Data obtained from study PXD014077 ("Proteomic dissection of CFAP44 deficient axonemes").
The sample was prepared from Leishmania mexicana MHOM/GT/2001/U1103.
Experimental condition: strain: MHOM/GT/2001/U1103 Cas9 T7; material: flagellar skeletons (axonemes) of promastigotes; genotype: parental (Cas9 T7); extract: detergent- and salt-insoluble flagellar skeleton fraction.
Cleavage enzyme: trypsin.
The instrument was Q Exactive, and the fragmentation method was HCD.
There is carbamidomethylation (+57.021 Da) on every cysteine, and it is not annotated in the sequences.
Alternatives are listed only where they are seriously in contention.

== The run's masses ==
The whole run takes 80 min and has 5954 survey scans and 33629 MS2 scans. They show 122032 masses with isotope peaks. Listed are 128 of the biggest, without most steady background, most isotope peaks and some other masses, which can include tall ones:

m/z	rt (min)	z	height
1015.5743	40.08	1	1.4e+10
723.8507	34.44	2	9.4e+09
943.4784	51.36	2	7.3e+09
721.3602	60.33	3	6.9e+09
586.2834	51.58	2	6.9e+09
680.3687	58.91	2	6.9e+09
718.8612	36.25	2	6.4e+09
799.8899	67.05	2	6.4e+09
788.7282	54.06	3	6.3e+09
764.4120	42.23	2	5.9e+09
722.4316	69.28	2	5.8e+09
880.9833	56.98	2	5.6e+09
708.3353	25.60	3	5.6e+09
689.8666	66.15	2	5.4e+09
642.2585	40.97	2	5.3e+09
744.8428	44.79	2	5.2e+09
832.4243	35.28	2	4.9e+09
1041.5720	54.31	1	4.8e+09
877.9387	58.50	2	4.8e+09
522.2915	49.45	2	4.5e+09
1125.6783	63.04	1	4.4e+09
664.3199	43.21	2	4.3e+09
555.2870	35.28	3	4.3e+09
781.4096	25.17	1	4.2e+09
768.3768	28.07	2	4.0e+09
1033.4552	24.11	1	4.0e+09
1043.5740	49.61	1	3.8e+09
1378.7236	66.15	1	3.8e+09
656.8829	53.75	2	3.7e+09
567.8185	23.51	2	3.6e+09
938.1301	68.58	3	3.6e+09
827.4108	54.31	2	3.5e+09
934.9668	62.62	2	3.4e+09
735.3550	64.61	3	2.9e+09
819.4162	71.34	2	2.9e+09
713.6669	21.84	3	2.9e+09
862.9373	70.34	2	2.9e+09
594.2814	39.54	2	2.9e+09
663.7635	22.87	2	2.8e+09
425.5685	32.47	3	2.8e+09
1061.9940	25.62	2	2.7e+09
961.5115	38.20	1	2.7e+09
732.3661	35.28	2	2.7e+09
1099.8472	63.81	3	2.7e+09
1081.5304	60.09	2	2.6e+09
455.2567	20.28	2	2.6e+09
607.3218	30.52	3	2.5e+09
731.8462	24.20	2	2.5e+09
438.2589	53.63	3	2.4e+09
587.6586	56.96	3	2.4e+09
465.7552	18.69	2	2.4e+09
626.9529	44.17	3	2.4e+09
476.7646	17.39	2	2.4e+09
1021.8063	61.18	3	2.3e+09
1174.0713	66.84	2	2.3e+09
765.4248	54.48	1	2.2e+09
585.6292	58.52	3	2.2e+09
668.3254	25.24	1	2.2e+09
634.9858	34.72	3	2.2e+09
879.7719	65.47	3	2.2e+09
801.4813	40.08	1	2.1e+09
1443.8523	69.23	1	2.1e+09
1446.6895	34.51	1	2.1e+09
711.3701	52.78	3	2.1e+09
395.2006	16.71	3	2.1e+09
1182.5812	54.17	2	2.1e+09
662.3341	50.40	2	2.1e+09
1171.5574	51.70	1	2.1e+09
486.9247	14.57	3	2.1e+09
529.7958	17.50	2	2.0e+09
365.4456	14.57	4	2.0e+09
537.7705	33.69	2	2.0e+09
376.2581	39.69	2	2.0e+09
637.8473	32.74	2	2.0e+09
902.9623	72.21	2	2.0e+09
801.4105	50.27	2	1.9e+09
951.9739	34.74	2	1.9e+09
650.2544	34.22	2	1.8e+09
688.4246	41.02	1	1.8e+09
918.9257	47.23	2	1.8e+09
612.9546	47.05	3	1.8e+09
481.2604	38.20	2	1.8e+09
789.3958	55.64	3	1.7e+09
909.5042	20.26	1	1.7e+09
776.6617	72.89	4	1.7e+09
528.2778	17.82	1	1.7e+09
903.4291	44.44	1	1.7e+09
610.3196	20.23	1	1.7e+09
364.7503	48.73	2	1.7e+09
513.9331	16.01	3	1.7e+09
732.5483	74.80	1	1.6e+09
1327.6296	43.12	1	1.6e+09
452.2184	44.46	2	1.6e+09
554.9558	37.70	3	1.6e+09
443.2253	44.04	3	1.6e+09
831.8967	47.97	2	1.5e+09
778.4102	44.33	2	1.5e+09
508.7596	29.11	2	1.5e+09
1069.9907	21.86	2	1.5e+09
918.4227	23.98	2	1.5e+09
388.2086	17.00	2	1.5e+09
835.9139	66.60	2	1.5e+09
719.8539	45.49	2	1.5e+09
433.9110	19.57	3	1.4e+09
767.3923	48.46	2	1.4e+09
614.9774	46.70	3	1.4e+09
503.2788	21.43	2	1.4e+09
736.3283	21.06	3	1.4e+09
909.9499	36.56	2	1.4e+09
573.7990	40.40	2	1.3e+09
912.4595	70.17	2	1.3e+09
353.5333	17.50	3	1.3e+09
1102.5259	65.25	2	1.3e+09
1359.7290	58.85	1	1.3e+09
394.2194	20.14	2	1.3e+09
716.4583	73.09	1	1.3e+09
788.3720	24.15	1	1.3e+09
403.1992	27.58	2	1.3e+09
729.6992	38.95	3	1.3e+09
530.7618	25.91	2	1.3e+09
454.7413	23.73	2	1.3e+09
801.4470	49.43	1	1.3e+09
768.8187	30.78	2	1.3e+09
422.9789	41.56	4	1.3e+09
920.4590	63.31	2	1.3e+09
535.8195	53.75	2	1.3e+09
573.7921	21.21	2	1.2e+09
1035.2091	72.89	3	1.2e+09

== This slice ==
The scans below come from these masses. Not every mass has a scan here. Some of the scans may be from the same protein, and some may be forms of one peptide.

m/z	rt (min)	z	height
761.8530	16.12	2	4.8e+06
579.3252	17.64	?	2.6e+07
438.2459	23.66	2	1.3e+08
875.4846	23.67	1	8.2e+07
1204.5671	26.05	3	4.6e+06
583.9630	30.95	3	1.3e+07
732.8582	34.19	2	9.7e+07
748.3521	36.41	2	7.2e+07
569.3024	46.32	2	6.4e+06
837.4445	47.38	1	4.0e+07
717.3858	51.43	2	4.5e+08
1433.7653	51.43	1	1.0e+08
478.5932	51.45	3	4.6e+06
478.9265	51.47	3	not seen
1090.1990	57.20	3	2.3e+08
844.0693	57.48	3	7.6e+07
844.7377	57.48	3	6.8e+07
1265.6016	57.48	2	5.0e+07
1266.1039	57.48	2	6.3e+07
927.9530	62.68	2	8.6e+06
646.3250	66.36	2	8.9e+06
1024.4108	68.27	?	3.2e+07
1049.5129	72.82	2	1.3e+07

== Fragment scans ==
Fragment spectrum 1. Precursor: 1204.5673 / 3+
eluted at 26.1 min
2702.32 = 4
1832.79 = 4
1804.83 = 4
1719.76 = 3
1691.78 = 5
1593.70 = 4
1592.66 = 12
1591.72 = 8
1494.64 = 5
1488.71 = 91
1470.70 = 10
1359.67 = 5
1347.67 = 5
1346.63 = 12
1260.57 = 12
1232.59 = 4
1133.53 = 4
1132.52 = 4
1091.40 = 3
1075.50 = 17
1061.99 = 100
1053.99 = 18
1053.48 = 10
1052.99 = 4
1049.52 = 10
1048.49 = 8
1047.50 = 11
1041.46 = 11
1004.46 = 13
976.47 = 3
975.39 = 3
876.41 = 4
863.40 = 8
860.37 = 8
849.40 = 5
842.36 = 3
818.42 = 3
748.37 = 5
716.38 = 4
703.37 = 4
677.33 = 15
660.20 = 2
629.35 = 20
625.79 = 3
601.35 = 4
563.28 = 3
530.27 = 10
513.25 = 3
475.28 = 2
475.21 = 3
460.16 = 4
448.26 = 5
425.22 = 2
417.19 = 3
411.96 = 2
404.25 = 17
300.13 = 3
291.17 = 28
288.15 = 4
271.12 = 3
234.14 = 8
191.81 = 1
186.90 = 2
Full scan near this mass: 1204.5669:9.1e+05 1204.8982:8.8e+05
Peaks accounted for: no assignments
Assignment: no peptide assigned

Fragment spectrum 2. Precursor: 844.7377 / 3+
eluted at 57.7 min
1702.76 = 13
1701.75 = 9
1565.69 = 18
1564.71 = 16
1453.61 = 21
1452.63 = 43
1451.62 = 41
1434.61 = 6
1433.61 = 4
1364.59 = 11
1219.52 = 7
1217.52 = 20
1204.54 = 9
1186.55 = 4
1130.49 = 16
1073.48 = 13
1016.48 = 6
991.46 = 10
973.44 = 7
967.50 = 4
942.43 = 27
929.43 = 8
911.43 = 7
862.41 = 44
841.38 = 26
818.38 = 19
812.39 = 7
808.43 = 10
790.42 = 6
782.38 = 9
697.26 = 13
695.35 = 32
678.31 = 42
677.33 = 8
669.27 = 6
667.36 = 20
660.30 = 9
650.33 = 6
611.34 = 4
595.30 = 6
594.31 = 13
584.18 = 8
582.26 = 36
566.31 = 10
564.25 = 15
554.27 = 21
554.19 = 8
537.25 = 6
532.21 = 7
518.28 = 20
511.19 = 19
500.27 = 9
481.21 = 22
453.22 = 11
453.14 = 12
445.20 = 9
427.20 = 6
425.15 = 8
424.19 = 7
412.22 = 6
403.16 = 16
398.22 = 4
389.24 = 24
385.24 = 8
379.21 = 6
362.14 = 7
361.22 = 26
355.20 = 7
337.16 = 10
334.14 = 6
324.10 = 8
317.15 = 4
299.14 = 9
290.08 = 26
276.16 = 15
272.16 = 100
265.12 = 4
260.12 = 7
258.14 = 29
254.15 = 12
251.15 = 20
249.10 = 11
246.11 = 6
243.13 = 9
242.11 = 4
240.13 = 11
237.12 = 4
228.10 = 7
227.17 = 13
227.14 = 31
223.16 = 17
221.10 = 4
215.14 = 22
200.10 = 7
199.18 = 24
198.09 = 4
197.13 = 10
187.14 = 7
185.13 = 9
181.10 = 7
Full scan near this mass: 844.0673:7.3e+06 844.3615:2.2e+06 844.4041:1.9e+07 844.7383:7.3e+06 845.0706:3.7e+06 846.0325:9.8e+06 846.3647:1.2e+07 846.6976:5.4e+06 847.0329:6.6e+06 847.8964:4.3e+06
Peaks accounted for: [(228.10, "int(TGS-H2O)"), (246.11, "int(TGS)"), (254.15, "b3-H2O"), (258.14, "y2-H2O"), (272.16, "b3"), (276.16, "y2"), (317.15, "int(TGSA)"), (337.16, "int(AQH)"), (379.21, "int(QHI)"), (385.24, "b4"), (389.24, "y3"), (403.16, "int(CEL)"), (424.19, "int(SAQH)"), (453.14, "int(YCE)"), (500.27, "y4-H2O"), (518.28, "y4"), (532.21, "int(CELE)"), (554.19, "int(TYCE)"), (660.30, "y5-H2O"), (678.31, "y5"), (841.38, "y6"), (942.43, "y7"), (1130.49, "y9"), (1217.52, "y10"), (1364.59, "y11"), (1433.61, "y12-H2O"), (1434.61, "y12-NH3"), (1451.62, "y12"), (1452.63, "y12 isotope"), (1564.71, "y13"), (1701.75, "y14"), (1702.76, "y14 isotope")]
Assignment: SALLTGSAQHISFSGMTYCELEK picked at isotope +2
Confidence in the match: fairly high, 95%
From: Paraflagellar rod component (LMXM_36_4230, E9ATK7)

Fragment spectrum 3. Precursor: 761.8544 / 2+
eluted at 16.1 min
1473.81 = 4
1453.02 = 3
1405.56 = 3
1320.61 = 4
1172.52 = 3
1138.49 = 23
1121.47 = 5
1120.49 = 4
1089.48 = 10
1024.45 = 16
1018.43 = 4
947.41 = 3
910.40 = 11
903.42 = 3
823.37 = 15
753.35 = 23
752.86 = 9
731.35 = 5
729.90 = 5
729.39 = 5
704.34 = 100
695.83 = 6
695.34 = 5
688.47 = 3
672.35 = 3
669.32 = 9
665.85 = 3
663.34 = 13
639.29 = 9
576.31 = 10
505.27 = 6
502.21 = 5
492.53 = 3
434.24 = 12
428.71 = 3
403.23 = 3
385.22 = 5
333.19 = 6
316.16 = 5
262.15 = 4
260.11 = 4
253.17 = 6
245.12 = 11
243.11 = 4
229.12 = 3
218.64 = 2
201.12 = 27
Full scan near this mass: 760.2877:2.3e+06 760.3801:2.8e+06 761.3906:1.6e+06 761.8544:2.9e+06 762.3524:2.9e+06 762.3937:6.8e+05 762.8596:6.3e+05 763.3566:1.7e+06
Peaks accounted for: [(201.12, "a2"), (229.12, "b2"), (245.12, "y2-NH3"), (262.15, "y2"), (316.16, "y3-NH3"), (333.19, "y3"), (385.22, "b3"), (434.24, "y4"), (505.27, "y5"), (576.31, "y6"), (639.29, "y12-NH3^2"), (663.34, "y7"), (695.34, "y13-H2O^2"), (695.83, "y13-NH3^2"), (704.34, "y13^2"), (752.86, "precursor-H2O^2"), (753.35, "precursor-NH3^2"), (823.37, "y8"), (910.40, "y9"), (1018.43, "b9"), (1024.45, "y10"), (1089.48, "b10"), (1120.49, "y11-H2O"), (1121.47, "y11-NH3"), (1138.49, "y11"), (1172.52, "b11-H2O")]
Assignment: DLRNNSCSAATASR
Confidence in the match: high, 99%
From: Paraflagellar rod component (LMXM_36_4230, E9ATK7)

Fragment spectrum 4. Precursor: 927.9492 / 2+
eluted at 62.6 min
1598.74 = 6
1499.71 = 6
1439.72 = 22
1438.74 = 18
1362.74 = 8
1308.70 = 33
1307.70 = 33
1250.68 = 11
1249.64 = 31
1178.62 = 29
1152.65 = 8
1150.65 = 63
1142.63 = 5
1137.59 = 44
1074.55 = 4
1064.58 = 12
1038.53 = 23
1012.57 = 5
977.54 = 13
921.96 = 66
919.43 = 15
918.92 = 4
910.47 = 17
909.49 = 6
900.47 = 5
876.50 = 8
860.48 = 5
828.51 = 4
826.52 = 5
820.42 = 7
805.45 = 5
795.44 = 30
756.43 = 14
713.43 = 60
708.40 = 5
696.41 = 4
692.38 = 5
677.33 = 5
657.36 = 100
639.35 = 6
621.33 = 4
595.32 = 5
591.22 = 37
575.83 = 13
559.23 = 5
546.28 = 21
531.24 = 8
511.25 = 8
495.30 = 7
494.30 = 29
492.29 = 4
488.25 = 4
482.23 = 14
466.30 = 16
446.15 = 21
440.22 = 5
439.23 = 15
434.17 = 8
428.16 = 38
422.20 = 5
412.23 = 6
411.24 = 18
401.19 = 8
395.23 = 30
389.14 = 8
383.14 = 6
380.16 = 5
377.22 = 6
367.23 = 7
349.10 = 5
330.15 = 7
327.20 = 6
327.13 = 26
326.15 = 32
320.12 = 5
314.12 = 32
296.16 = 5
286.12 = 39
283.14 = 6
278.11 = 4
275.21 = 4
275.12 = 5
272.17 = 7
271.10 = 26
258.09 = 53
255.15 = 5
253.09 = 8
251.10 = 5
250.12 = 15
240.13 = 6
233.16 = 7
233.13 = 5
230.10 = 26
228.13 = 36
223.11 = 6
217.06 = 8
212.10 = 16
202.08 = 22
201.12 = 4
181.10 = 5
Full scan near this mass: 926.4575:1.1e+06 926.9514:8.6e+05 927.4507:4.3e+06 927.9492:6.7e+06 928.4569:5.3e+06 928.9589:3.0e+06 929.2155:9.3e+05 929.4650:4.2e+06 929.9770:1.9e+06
Peaks accounted for: [(228.13, "a3"), (482.23, "y4"), (511.25, "y9-NH3^2"), (595.32, "y5"), (708.40, "y6"), (795.44, "y7"), (910.47, "y8"), (918.92, "precursor-NH3^2"), (1038.53, "y9"), (1137.59, "y10"), (1250.68, "y11"), (1307.70, "y12"), (1308.70, "y12 isotope"), (1438.74, "y13"), (1499.71, "b15-NH3"), (1598.74, "y14")]
Assignment: SAPCMGIVQDSLLGSYR picked at isotope +1
Confidence in the match: high, 99%
From: DNA-directed RNA polymerase subunit (LMXM_30_2610, E9B260)

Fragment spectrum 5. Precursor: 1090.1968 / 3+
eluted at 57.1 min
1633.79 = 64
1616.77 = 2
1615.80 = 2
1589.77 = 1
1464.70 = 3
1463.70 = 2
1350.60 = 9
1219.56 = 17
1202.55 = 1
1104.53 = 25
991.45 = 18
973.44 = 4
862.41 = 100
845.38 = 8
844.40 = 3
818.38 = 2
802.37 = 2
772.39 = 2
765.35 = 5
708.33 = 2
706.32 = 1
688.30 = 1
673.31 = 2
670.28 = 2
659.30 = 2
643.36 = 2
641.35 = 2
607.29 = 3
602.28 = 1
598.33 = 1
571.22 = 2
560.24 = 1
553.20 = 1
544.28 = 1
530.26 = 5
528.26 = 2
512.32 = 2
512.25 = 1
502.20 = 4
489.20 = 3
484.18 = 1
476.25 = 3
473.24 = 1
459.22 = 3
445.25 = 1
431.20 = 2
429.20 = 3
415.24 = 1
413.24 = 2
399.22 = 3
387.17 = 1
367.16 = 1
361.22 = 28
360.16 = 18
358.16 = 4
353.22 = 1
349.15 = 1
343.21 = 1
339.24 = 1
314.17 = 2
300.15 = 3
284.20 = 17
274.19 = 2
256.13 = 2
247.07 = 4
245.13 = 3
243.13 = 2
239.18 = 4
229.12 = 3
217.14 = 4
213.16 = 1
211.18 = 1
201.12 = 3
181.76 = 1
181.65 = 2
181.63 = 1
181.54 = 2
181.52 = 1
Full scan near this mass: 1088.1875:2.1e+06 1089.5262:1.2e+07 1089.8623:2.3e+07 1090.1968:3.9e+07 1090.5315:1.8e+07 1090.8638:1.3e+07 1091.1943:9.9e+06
Peaks accounted for: no assignments
Assignment: no peptide assigned

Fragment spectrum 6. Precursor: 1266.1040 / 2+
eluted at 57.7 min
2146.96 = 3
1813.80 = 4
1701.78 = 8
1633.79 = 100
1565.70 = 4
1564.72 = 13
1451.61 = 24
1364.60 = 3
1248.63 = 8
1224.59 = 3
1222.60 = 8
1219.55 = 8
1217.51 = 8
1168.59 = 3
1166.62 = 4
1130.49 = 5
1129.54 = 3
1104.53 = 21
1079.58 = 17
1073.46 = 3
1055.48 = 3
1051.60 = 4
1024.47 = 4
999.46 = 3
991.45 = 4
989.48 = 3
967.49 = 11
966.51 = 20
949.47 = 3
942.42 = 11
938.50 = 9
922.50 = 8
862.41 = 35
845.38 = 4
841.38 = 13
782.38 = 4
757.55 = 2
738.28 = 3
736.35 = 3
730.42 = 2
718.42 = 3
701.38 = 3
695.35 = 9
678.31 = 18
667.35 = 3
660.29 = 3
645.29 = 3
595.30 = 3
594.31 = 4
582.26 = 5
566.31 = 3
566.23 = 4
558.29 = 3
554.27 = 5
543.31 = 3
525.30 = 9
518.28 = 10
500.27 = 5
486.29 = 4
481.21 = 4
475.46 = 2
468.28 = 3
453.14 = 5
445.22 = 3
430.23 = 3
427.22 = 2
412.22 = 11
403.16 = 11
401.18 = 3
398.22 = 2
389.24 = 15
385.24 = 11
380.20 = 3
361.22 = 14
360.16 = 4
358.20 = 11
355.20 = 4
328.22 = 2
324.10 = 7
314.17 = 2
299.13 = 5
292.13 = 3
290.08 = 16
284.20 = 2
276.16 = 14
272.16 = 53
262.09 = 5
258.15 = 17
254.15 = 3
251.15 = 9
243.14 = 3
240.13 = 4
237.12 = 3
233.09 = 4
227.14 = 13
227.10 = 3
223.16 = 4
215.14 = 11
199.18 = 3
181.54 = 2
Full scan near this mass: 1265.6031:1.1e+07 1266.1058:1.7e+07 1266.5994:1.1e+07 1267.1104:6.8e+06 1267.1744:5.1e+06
Peaks accounted for: [(254.15, "b3-H2O"), (258.15, "y2-H2O"), (272.16, "b3"), (276.16, "y2"), (292.13, "int(FSG)"), (328.22, "int(LLT)"), (385.24, "b4"), (389.24, "y3"), (403.16, "int(CEL)"), (453.14, "int(YCE)"), (468.28, "b5-H2O"), (486.29, "b5"), (500.27, "y4-H2O"), (518.28, "y4"), (525.30, "b6-H2O"), (543.31, "b6"), (566.23, "int(YCEL)"), (660.29, "y5-H2O"), (678.31, "y5"), (701.38, "b8"), (841.38, "y6"), (938.50, "a10"), (942.42, "y7"), (949.47, "b10-NH3"), (966.51, "b10"), (1073.46, "y8"), (1079.58, "b11"), (1130.49, "y9"), (1166.62, "b12"), (1217.51, "y10"), (1364.60, "y11"), (1451.61, "y12"), (1701.78, "y14")]
Assignment: SALLTGSAQHISFSGMTYCELEK picked at isotope +1
Confidence in the match: high, 99%
From: Paraflagellar rod component (LMXM_36_4230, E9ATK7)

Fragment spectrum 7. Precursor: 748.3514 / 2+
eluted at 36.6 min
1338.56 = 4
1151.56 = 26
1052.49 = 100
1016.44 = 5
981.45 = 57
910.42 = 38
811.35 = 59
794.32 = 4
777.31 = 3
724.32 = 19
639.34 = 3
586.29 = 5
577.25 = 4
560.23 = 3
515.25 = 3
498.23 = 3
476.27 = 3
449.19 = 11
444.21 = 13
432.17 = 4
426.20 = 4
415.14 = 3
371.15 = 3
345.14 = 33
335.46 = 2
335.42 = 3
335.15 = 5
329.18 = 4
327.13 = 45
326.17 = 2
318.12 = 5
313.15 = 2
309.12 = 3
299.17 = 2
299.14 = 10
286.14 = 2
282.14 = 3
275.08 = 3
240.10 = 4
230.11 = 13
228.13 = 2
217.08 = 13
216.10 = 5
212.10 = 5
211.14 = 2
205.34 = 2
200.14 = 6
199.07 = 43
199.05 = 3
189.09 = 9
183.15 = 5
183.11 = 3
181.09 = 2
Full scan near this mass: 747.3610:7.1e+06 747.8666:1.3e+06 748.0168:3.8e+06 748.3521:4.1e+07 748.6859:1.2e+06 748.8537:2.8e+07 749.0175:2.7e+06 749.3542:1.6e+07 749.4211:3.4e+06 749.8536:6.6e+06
Peaks accounted for: [(189.09, "a2"), (199.07, "b2-H2O"), (200.14, "int(QV-CO)"), (212.10, "int(TQ-H2O)"), (217.08, "b2"), (228.13, "int(QV)"), (230.11, "int(TQ)"), (275.08, "int(NC)"), (299.17, "int(QVA)"), (318.12, "y2-NH3"), (327.13, "b3-H2O"), (329.18, "int(TQV)"), (335.15, "y2"), (345.14, "b3"), (426.20, "b4-H2O"), (432.17, "y3-NH3"), (444.21, "b4"), (449.19, "y3"), (498.23, "b5-NH3"), (515.25, "b5"), (560.23, "y4-NH3"), (577.25, "y4"), (586.29, "b6"), (724.32, "y5"), (794.32, "y6-NH3"), (811.35, "y6"), (910.42, "y7"), (981.45, "y8"), (1052.49, "y9"), (1151.56, "y10")]
Assignment: DTQVAAVSFQNCR
Confidence in the match: high, 99%
From: Paraflagellar rod component (LMXM_36_4230, E9ATK7)

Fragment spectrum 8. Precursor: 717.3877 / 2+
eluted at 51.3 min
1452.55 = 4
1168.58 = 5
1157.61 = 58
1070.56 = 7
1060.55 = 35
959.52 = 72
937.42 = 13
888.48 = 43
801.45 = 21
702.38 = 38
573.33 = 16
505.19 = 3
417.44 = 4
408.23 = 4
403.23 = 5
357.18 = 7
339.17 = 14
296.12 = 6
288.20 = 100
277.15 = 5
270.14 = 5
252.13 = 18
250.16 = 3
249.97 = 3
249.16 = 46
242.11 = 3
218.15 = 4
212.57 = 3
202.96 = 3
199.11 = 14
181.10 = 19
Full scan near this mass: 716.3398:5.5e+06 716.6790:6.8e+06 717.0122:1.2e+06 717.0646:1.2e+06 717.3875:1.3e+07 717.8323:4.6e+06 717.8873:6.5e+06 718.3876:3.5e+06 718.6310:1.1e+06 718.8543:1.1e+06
Peaks accounted for: [(181.10, "int(PT-H2O)"), (199.11, "int(PT)"), (249.16, "a2"), (252.13, "int(PTA-H2O)"), (270.14, "int(PTA)"), (277.15, "b2"), (288.20, "y2"), (357.18, "int(PTAS)"), (403.23, "y3"), (573.33, "y5"), (702.38, "y6"), (801.45, "y7"), (888.48, "y8"), (959.52, "y9"), (1060.55, "y10"), (1157.61, "y11")]
Assignment: YLPTASVEAVDLR
Confidence in the match: high, 99%
From: Paraflagellar rod component (LMXM_36_4230, E9ATK7)

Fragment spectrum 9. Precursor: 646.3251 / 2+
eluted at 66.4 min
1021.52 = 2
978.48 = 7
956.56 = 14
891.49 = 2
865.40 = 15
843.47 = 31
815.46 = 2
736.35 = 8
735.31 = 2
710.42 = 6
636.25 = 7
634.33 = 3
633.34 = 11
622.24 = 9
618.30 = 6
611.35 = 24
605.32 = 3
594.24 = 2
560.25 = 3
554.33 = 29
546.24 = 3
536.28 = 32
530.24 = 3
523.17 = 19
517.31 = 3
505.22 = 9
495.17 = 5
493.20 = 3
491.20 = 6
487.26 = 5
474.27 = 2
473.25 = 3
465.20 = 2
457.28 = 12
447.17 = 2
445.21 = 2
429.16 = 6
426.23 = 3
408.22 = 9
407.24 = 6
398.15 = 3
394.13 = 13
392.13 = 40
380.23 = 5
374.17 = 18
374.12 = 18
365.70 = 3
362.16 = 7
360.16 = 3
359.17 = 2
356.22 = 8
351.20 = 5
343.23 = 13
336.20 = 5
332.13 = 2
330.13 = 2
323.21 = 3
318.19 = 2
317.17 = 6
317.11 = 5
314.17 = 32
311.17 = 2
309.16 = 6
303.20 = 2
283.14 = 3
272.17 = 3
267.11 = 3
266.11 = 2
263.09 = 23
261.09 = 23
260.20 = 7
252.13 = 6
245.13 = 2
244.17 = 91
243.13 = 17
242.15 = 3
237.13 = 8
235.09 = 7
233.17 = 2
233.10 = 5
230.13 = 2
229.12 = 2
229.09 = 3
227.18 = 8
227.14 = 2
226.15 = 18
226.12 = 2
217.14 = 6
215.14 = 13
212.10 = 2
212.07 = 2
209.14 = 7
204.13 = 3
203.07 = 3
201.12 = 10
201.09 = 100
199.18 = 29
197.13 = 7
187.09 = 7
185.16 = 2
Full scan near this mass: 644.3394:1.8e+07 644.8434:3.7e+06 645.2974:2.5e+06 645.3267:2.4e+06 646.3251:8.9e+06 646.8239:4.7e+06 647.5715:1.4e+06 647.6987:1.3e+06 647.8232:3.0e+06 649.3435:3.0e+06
Peaks accounted for: [(201.09, "b2"), (226.15, "y2-H2O"), (227.14, "y2-NH3"), (244.17, "y2"), (314.17, "b3"), (343.23, "y3"), (356.22, "int(ELI)"), (362.16, "int(MMV)"), (374.12, "int(EMM-H2O)"), (374.17, "int(IEM)"), (392.13, "int(EMM)"), (394.13, "int(MMM)"), (474.27, "y4"), (487.26, "int(LIEM)"), (493.20, "int(MMMV)"), (505.22, "int(IEMM)"), (523.17, "int(EMMM)"), (605.32, "y5"), (736.35, "y6"), (865.40, "y7"), (978.48, "y8")]
Assignment: AELIEMMMVPK
Confidence in the match: high, 99%
From: DNA-directed RNA polymerase subunit (LMXM_30_2610, E9B260)

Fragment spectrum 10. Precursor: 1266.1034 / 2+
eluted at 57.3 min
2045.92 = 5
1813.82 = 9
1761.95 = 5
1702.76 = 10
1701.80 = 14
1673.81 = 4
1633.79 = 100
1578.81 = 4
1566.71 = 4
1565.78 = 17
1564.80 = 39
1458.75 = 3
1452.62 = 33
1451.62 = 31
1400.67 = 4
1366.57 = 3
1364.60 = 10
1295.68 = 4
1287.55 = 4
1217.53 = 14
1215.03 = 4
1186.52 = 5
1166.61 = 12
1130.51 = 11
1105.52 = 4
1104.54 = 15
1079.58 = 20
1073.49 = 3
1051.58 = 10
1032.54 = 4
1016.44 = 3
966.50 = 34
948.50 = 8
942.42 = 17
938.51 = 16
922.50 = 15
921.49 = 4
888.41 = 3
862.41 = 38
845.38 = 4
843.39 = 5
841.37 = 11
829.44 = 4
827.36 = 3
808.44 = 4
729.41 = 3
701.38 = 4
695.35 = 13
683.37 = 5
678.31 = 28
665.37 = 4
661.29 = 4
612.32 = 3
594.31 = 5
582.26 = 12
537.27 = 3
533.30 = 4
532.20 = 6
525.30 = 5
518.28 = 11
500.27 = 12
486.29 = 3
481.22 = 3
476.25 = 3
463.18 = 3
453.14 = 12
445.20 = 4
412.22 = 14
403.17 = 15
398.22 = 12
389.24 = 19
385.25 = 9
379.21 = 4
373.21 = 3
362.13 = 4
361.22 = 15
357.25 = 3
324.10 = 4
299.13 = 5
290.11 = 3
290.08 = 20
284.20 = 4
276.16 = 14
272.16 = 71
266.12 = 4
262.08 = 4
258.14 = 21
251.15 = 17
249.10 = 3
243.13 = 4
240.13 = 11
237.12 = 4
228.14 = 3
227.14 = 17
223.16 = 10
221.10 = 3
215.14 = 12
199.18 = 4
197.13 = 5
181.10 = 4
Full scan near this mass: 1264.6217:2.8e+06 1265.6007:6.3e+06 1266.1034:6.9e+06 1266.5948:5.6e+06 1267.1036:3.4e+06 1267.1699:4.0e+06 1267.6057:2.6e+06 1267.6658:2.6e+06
Peaks accounted for: [(258.14, "y2-H2O"), (272.16, "b3"), (276.16, "y2"), (357.25, "a4"), (379.21, "int(QHI)"), (385.25, "b4"), (389.24, "y3"), (403.17, "int(CEL)"), (453.14, "int(YCE)"), (486.29, "b5"), (500.27, "y4-H2O"), (518.28, "y4"), (525.30, "b6-H2O"), (532.20, "int(CELE)"), (612.32, "b7-H2O"), (661.29, "y5-NH3"), (678.31, "y5"), (683.37, "b8-H2O"), (701.38, "b8"), (829.44, "b9"), (841.37, "y6"), (938.51, "a10"), (942.42, "y7"), (948.50, "b10-H2O"), (966.50, "b10"), (1073.49, "y19^2"), (1079.58, "b11"), (1130.51, "y9"), (1166.61, "b12"), (1217.53, "y10"), (1295.68, "b13-H2O"), (1364.60, "y11"), (1451.62, "y12"), (1452.62, "y12 isotope")]
Assignment: SALLTGSAQHISFSGMTYCELEK picked at isotope +1
Confidence in the match: high, 99%
From: Paraflagellar rod component (LMXM_36_4230, E9ATK7)

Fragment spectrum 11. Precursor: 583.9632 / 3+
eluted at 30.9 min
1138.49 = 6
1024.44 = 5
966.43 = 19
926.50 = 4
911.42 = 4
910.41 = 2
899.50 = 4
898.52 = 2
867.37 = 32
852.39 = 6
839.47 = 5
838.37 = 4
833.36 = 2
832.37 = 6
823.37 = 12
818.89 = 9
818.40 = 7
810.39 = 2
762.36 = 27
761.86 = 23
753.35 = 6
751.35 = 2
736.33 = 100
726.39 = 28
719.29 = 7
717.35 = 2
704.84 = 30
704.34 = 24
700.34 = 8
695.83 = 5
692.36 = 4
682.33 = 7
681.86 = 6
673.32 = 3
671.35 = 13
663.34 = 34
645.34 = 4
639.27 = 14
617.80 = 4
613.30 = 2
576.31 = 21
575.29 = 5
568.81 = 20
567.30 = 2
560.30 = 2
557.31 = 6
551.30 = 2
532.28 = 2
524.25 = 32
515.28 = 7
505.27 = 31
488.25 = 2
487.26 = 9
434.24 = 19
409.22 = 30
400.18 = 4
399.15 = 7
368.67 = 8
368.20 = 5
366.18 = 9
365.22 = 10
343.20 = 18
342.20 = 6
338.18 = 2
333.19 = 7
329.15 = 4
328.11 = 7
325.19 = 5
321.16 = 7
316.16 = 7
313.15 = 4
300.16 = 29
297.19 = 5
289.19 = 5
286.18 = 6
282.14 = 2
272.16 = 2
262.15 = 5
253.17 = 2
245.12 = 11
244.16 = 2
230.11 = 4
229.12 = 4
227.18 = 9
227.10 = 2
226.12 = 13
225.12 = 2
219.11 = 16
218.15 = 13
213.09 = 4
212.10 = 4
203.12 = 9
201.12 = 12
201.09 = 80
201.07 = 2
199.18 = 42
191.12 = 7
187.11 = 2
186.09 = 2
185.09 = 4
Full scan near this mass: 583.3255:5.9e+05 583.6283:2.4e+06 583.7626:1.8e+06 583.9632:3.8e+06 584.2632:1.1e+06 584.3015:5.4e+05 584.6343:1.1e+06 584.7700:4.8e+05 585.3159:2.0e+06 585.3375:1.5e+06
Peaks accounted for: [(199.18, "a2"), (212.10, "int(SAA-H2O)"), (227.18, "b2"), (230.11, "int(SAA)"), (245.12, "y2-NH3"), (262.15, "y2"), (297.19, "b5-H2O^2"), (316.16, "y3-NH3"), (333.19, "y3"), (342.20, "b3"), (434.24, "y4"), (487.26, "y5-H2O"), (488.25, "y5-NH3"), (505.27, "y5"), (576.31, "y6"), (645.34, "y7-H2O"), (663.34, "y7"), (695.83, "y13-NH3^2"), (700.34, "b13-NH3^2"), (704.34, "y13^2"), (704.84, "y13^2 isotope"), (761.86, "y14^2"), (762.36, "y14^2 isotope"), (818.40, "y15^2"), (818.89, "y15^2 isotope"), (823.37, "y8"), (839.47, "b7"), (910.41, "y9"), (911.42, "y9 isotope"), (926.50, "b8"), (1024.44, "y10"), (1138.49, "y11")]
Assignment: LLDLRNNSCSAATASR picked at isotope +1
Confidence in the match: high, 99%
From: Paraflagellar rod component (LMXM_36_4230, E9ATK7)

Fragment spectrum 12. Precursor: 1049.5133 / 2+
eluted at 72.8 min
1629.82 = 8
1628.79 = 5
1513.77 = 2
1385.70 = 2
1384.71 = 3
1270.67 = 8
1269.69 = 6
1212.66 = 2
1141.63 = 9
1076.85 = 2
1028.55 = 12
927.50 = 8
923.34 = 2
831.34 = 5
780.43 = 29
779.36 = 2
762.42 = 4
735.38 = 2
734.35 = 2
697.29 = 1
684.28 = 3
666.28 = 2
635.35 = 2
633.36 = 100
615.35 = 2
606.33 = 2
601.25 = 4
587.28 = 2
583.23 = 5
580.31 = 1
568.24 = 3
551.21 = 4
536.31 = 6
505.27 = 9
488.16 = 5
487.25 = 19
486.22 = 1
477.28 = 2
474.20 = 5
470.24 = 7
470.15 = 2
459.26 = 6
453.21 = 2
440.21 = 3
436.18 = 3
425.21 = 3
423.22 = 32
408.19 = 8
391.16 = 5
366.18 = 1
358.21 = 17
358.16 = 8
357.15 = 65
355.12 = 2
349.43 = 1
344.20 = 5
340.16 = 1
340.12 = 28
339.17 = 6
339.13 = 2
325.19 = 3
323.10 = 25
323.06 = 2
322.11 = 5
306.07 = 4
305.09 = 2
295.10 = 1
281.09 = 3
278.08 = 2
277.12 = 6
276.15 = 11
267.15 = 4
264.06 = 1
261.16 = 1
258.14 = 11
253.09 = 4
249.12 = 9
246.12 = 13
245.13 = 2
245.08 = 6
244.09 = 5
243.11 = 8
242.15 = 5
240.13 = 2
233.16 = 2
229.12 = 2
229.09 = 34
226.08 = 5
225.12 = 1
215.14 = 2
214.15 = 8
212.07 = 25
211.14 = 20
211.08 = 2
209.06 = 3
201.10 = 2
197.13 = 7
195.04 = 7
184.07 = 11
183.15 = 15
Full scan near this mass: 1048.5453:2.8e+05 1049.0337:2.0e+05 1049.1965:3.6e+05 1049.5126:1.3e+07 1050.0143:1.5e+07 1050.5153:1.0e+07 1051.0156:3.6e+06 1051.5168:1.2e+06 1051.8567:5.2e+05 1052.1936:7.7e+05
Peaks accounted for: [(183.15, "int(PL-CO)"), (197.13, "int(LT-H2O)"), (201.10, "a2"), (211.08, "b2-H2O"), (211.14, "int(PL)"), (212.07, "b2-NH3"), (214.15, "int(QI-CO)"), (215.14, "int(LT)"), (229.09, "b2"), (233.16, "int(LF-CO)"), (242.15, "int(QI)"), (243.11, "int(NQ)"), (244.09, "int(DGA)"), (245.08, "int(DE)"), (245.13, "int(FP)"), (249.12, "int(TF)"), (258.14, "y2-H2O"), (261.16, "int(LF)"), (276.15, "y2"), (277.12, "int(FE)"), (340.12, "b3-NH3"), (357.15, "b3"), (358.16, "int(IDE)"), (358.21, "int(FPL)"), (423.22, "y3"), (453.21, "b4-NH3"), (470.24, "b4"), (486.22, "int(QIDE)"), (487.25, "int(PLFE)"), (536.31, "y4"), (568.24, "b5-NH3"), (615.35, "y5-H2O"), (633.36, "y5"), (635.35, "y11^2"), (697.29, "b6-NH3"), (762.42, "y6-H2O"), (780.43, "y6"), (927.50, "y7"), (1028.55, "y8"), (1141.63, "y9"), (1212.66, "y10"), (1269.69, "y11"), (1384.71, "y12"), (1513.77, "y13"), (1628.79, "y14")]
Assignment: NNQIDEDGALTFFPLFEK
Confidence in the match: high, 99%
From: Paraflagellar rod component (LMXM_36_4230, E9ATK7)

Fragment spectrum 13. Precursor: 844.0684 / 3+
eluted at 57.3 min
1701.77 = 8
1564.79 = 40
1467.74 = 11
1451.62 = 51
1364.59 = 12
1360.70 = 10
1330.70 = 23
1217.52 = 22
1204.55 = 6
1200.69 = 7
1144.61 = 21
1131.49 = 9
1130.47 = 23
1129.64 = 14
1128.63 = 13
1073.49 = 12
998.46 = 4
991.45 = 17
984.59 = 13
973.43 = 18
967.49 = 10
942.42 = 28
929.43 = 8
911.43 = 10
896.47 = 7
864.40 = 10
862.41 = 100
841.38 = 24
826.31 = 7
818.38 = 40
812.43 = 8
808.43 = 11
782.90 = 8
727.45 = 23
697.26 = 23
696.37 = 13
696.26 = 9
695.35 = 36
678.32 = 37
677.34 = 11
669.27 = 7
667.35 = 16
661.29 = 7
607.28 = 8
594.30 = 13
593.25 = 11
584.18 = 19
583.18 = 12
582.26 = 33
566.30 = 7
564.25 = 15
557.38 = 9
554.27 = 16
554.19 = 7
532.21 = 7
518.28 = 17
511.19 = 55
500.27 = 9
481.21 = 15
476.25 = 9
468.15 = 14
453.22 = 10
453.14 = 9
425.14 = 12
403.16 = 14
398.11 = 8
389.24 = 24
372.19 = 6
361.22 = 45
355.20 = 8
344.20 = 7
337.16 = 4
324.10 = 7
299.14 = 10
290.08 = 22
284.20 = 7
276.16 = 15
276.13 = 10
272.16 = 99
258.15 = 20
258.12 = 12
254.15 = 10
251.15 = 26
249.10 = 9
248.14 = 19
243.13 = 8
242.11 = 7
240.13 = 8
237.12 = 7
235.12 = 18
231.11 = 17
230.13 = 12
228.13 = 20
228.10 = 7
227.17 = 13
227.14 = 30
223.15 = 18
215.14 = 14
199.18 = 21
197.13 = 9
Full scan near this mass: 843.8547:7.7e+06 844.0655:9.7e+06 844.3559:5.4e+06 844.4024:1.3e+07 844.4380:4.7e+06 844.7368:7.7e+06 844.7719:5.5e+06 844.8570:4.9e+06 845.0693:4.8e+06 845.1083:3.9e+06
Peaks accounted for: [(254.15, "b3-H2O"), (258.15, "y2-H2O"), (272.16, "b3"), (276.16, "y2"), (389.24, "y3"), (403.16, "int(CEL)"), (453.14, "int(YCE)"), (500.27, "y4-H2O"), (518.28, "y4"), (532.21, "int(CELE)"), (554.19, "int(TYCE)"), (661.29, "y5-NH3"), (678.32, "y5"), (841.38, "y6"), (942.42, "y7"), (998.46, "b19-NH3^2"), (1217.52, "y10"), (1364.59, "y11"), (1451.62, "y12"), (1701.77, "y14")]
Assignment: SALLTGSAQHISFSGMTYCELEK
Confidence in the match: high, 99%
From: Paraflagellar rod component (LMXM_36_4230, E9ATK7)

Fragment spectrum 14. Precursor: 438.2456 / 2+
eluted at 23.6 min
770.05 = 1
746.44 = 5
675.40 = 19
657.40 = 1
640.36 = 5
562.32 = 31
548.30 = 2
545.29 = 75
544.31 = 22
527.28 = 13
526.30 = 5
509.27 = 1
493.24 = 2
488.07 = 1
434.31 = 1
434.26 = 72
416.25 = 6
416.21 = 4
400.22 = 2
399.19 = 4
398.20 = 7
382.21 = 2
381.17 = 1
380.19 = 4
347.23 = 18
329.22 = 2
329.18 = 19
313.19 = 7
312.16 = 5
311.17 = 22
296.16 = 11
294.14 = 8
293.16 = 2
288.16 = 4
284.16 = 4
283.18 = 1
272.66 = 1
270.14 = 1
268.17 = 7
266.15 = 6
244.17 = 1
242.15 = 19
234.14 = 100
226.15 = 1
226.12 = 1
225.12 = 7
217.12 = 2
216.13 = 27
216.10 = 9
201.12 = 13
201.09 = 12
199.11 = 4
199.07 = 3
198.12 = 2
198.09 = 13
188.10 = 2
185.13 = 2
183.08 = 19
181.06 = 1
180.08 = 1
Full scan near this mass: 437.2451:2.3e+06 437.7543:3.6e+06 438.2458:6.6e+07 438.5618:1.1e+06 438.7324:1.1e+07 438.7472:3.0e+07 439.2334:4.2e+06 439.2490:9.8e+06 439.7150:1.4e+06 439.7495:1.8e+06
Peaks accounted for: [(183.08, "b2-H2O"), (185.13, "int(AL)"), (188.10, "int(QS-CO)"), (198.09, "int(QS-H2O)"), (201.09, "b2"), (201.12, "int(SL)"), (216.10, "int(QS)"), (216.13, "y2-H2O"), (217.12, "y2-NH3"), (234.14, "y2"), (242.15, "int(LQ)"), (270.14, "int(SLS-H2O)"), (272.66, "y5-H2O^2"), (288.16, "int(SLS)"), (296.16, "b3-H2O"), (311.17, "int(LQS-H2O)"), (313.19, "int(ALQ)"), (329.18, "int(LQS)"), (329.22, "y3-H2O"), (347.23, "y3"), (416.25, "y4-H2O"), (434.26, "y4"), (544.31, "y5-H2O"), (545.29, "y5-NH3"), (562.32, "y5"), (657.40, "y6-H2O"), (675.40, "y6"), (746.44, "y7")]
Assignment: EALQSLSK
Confidence in the match: high, 99%
From: Paraflagellar rod component (LMXM_36_4230, E9ATK7)

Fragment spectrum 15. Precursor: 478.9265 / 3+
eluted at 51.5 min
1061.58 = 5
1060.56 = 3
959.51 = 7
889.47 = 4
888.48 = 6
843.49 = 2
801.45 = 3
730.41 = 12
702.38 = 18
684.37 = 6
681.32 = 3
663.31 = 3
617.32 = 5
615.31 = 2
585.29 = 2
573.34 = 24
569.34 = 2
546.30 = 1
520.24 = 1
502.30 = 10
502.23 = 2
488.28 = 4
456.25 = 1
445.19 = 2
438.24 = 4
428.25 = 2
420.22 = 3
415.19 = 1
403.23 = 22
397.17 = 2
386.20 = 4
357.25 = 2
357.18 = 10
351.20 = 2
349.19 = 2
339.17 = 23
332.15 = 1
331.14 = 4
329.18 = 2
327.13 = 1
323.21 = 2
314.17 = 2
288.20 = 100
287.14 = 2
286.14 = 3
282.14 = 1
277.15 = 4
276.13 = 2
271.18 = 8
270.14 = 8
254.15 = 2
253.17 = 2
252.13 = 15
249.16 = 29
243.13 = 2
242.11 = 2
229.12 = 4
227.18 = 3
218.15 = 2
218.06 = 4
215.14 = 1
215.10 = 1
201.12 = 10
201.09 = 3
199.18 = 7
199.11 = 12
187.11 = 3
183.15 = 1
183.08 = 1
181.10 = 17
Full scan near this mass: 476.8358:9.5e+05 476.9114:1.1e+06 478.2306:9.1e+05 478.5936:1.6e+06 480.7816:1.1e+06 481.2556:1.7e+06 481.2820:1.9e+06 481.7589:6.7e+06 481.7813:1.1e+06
Peaks accounted for: [(181.10, "int(PT-H2O)"), (183.08, "int(EA-H2O)"), (187.11, "int(SV)"), (199.11, "int(PT)"), (201.09, "int(EA)"), (201.12, "int(VE-CO)"), (215.10, "int(VD)"), (229.12, "int(VE)"), (249.16, "a2"), (252.13, "int(PTA-H2O)"), (270.14, "int(PTA)"), (271.18, "y2-NH3"), (277.15, "b2"), (286.14, "int(AVD)"), (288.20, "y2"), (357.18, "int(PTAS)"), (386.20, "y3-NH3"), (403.23, "y3"), (415.19, "int(EAVD)"), (456.25, "int(PTASV)"), (502.30, "y4"), (546.30, "b5"), (573.34, "y5"), (585.29, "int(PTASVE)"), (615.31, "b6-H2O"), (684.37, "y6-H2O"), (702.38, "y6"), (801.45, "y7"), (888.48, "y8"), (959.51, "y9"), (1060.56, "y10")]
Assignment: YLPTASVEAVDLR picked at isotope +1
Confidence in the match: high, 99%
From: Paraflagellar rod component (LMXM_36_4230, E9ATK7)

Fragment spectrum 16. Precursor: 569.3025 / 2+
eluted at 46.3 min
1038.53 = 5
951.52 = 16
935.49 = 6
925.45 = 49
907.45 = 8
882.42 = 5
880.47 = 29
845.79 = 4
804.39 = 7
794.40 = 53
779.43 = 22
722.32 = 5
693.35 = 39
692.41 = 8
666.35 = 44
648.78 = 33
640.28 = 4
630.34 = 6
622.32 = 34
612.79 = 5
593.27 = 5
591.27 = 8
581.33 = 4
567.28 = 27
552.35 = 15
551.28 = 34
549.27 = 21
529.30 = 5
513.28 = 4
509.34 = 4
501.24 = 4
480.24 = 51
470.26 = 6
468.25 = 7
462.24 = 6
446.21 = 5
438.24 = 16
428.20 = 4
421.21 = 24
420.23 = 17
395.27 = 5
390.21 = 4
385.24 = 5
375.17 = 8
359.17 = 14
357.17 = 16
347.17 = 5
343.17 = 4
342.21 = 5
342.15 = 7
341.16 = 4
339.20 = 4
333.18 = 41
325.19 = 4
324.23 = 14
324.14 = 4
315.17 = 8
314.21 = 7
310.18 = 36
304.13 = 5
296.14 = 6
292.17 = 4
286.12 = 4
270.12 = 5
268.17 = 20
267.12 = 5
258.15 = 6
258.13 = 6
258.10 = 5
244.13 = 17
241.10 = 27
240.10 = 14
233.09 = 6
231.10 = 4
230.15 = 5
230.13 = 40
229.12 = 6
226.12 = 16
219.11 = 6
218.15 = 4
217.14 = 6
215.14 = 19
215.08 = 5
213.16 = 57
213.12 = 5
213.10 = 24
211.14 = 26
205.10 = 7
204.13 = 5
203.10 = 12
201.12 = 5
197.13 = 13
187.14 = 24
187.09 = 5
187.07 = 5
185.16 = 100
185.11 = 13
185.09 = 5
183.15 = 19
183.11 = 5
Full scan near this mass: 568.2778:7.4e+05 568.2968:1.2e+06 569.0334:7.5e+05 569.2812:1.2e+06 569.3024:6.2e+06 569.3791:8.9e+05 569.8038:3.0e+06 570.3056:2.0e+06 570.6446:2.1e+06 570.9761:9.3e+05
Peaks accounted for: [(185.16, "a2"), (213.16, "b2"), (226.12, "int(TAA-H2O)"), (244.13, "int(TAA)"), (258.15, "y2-H2O"), (286.12, "int(MTA-H2O)"), (304.13, "int(MTA)"), (315.17, "y3-H2O"), (333.18, "y3"), (375.17, "int(MTAA)"), (462.24, "y4-H2O"), (480.24, "y4"), (551.28, "y5"), (622.32, "y6"), (693.35, "y7"), (794.40, "y8"), (925.45, "y9"), (1038.53, "y10")]
Assignment: VLMTAAAFGEK
Confidence in the match: high, 99%
From: DNA-directed RNA polymerase subunit (LMXM_30_2610, E9B260)
Probable second peptide in the scan: WATLVEQYK, 2+, precursor 569.30. Ions: b2 258.13, y2 310.18, b3 359.17, y3 438.24, y4 567.28, y5 666.35, y6 779.43, y7 880.47, y8 951.52

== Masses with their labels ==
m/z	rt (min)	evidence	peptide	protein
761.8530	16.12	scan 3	DLRNNSCSAATASR	Paraflagellar rod component (E9ATK7)
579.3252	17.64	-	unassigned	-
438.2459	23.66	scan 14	EALQSLSK	Paraflagellar rod component (E9ATK7)
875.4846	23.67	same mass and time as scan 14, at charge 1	EALQSLSK	Paraflagellar rod component (E9ATK7)
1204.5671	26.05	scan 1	unassigned	-
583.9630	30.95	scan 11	LLDLRNNSCSAATASR picked at isotope +1	Paraflagellar rod component (E9ATK7)
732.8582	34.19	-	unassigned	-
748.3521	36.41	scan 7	DTQVAAVSFQNCR	Paraflagellar rod component (E9ATK7)
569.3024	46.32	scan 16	VLMTAAAFGEK	DNA-directed RNA polymerase subunit (E9B260)
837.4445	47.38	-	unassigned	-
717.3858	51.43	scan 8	YLPTASVEAVDLR	Paraflagellar rod component (E9ATK7)
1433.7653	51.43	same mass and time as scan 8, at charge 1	YLPTASVEAVDLR	Paraflagellar rod component (E9ATK7)
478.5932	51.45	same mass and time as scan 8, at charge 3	YLPTASVEAVDLR	Paraflagellar rod component (E9ATK7)
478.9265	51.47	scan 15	YLPTASVEAVDLR picked at isotope +1	Paraflagellar rod component (E9ATK7)
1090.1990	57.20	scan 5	unassigned	-
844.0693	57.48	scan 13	SALLTGSAQHISFSGMTYCELEK	Paraflagellar rod component (E9ATK7)
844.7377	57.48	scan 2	SALLTGSAQHISFSGMTYCELEK picked at isotope +2	Paraflagellar rod component (E9ATK7)
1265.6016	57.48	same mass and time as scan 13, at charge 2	SALLTGSAQHISFSGMTYCELEK	Paraflagellar rod component (E9ATK7)
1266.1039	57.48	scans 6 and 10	SALLTGSAQHISFSGMTYCELEK picked at isotope +1	Paraflagellar rod component (E9ATK7)
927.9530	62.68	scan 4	SAPCMGIVQDSLLGSYR picked at isotope +1	DNA-directed RNA polymerase subunit (E9B260)
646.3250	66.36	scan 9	AELIEMMMVPK	DNA-directed RNA polymerase subunit (E9B260)
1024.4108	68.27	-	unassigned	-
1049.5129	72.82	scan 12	NNQIDEDGALTFFPLFEK	Paraflagellar rod component (E9ATK7)

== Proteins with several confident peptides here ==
- Scans 2, 3, 6, 7, 8, 10, 11, 12, 13, 14 and 15: 7 peptides of Paraflagellar rod component (LMXM_36_4230, E9ATK7). These scans cover residues 8-15, 68-98, 104-119, 135-157 and 193-205 of its 1079 residues.
- Scans 4, 9 and 16: 3 peptides of DNA-directed RNA polymerase subunit (LMXM_30_2610, E9B260). These scans cover residues 481-491, 499-515 and 1408-1418 of its 1662 residues.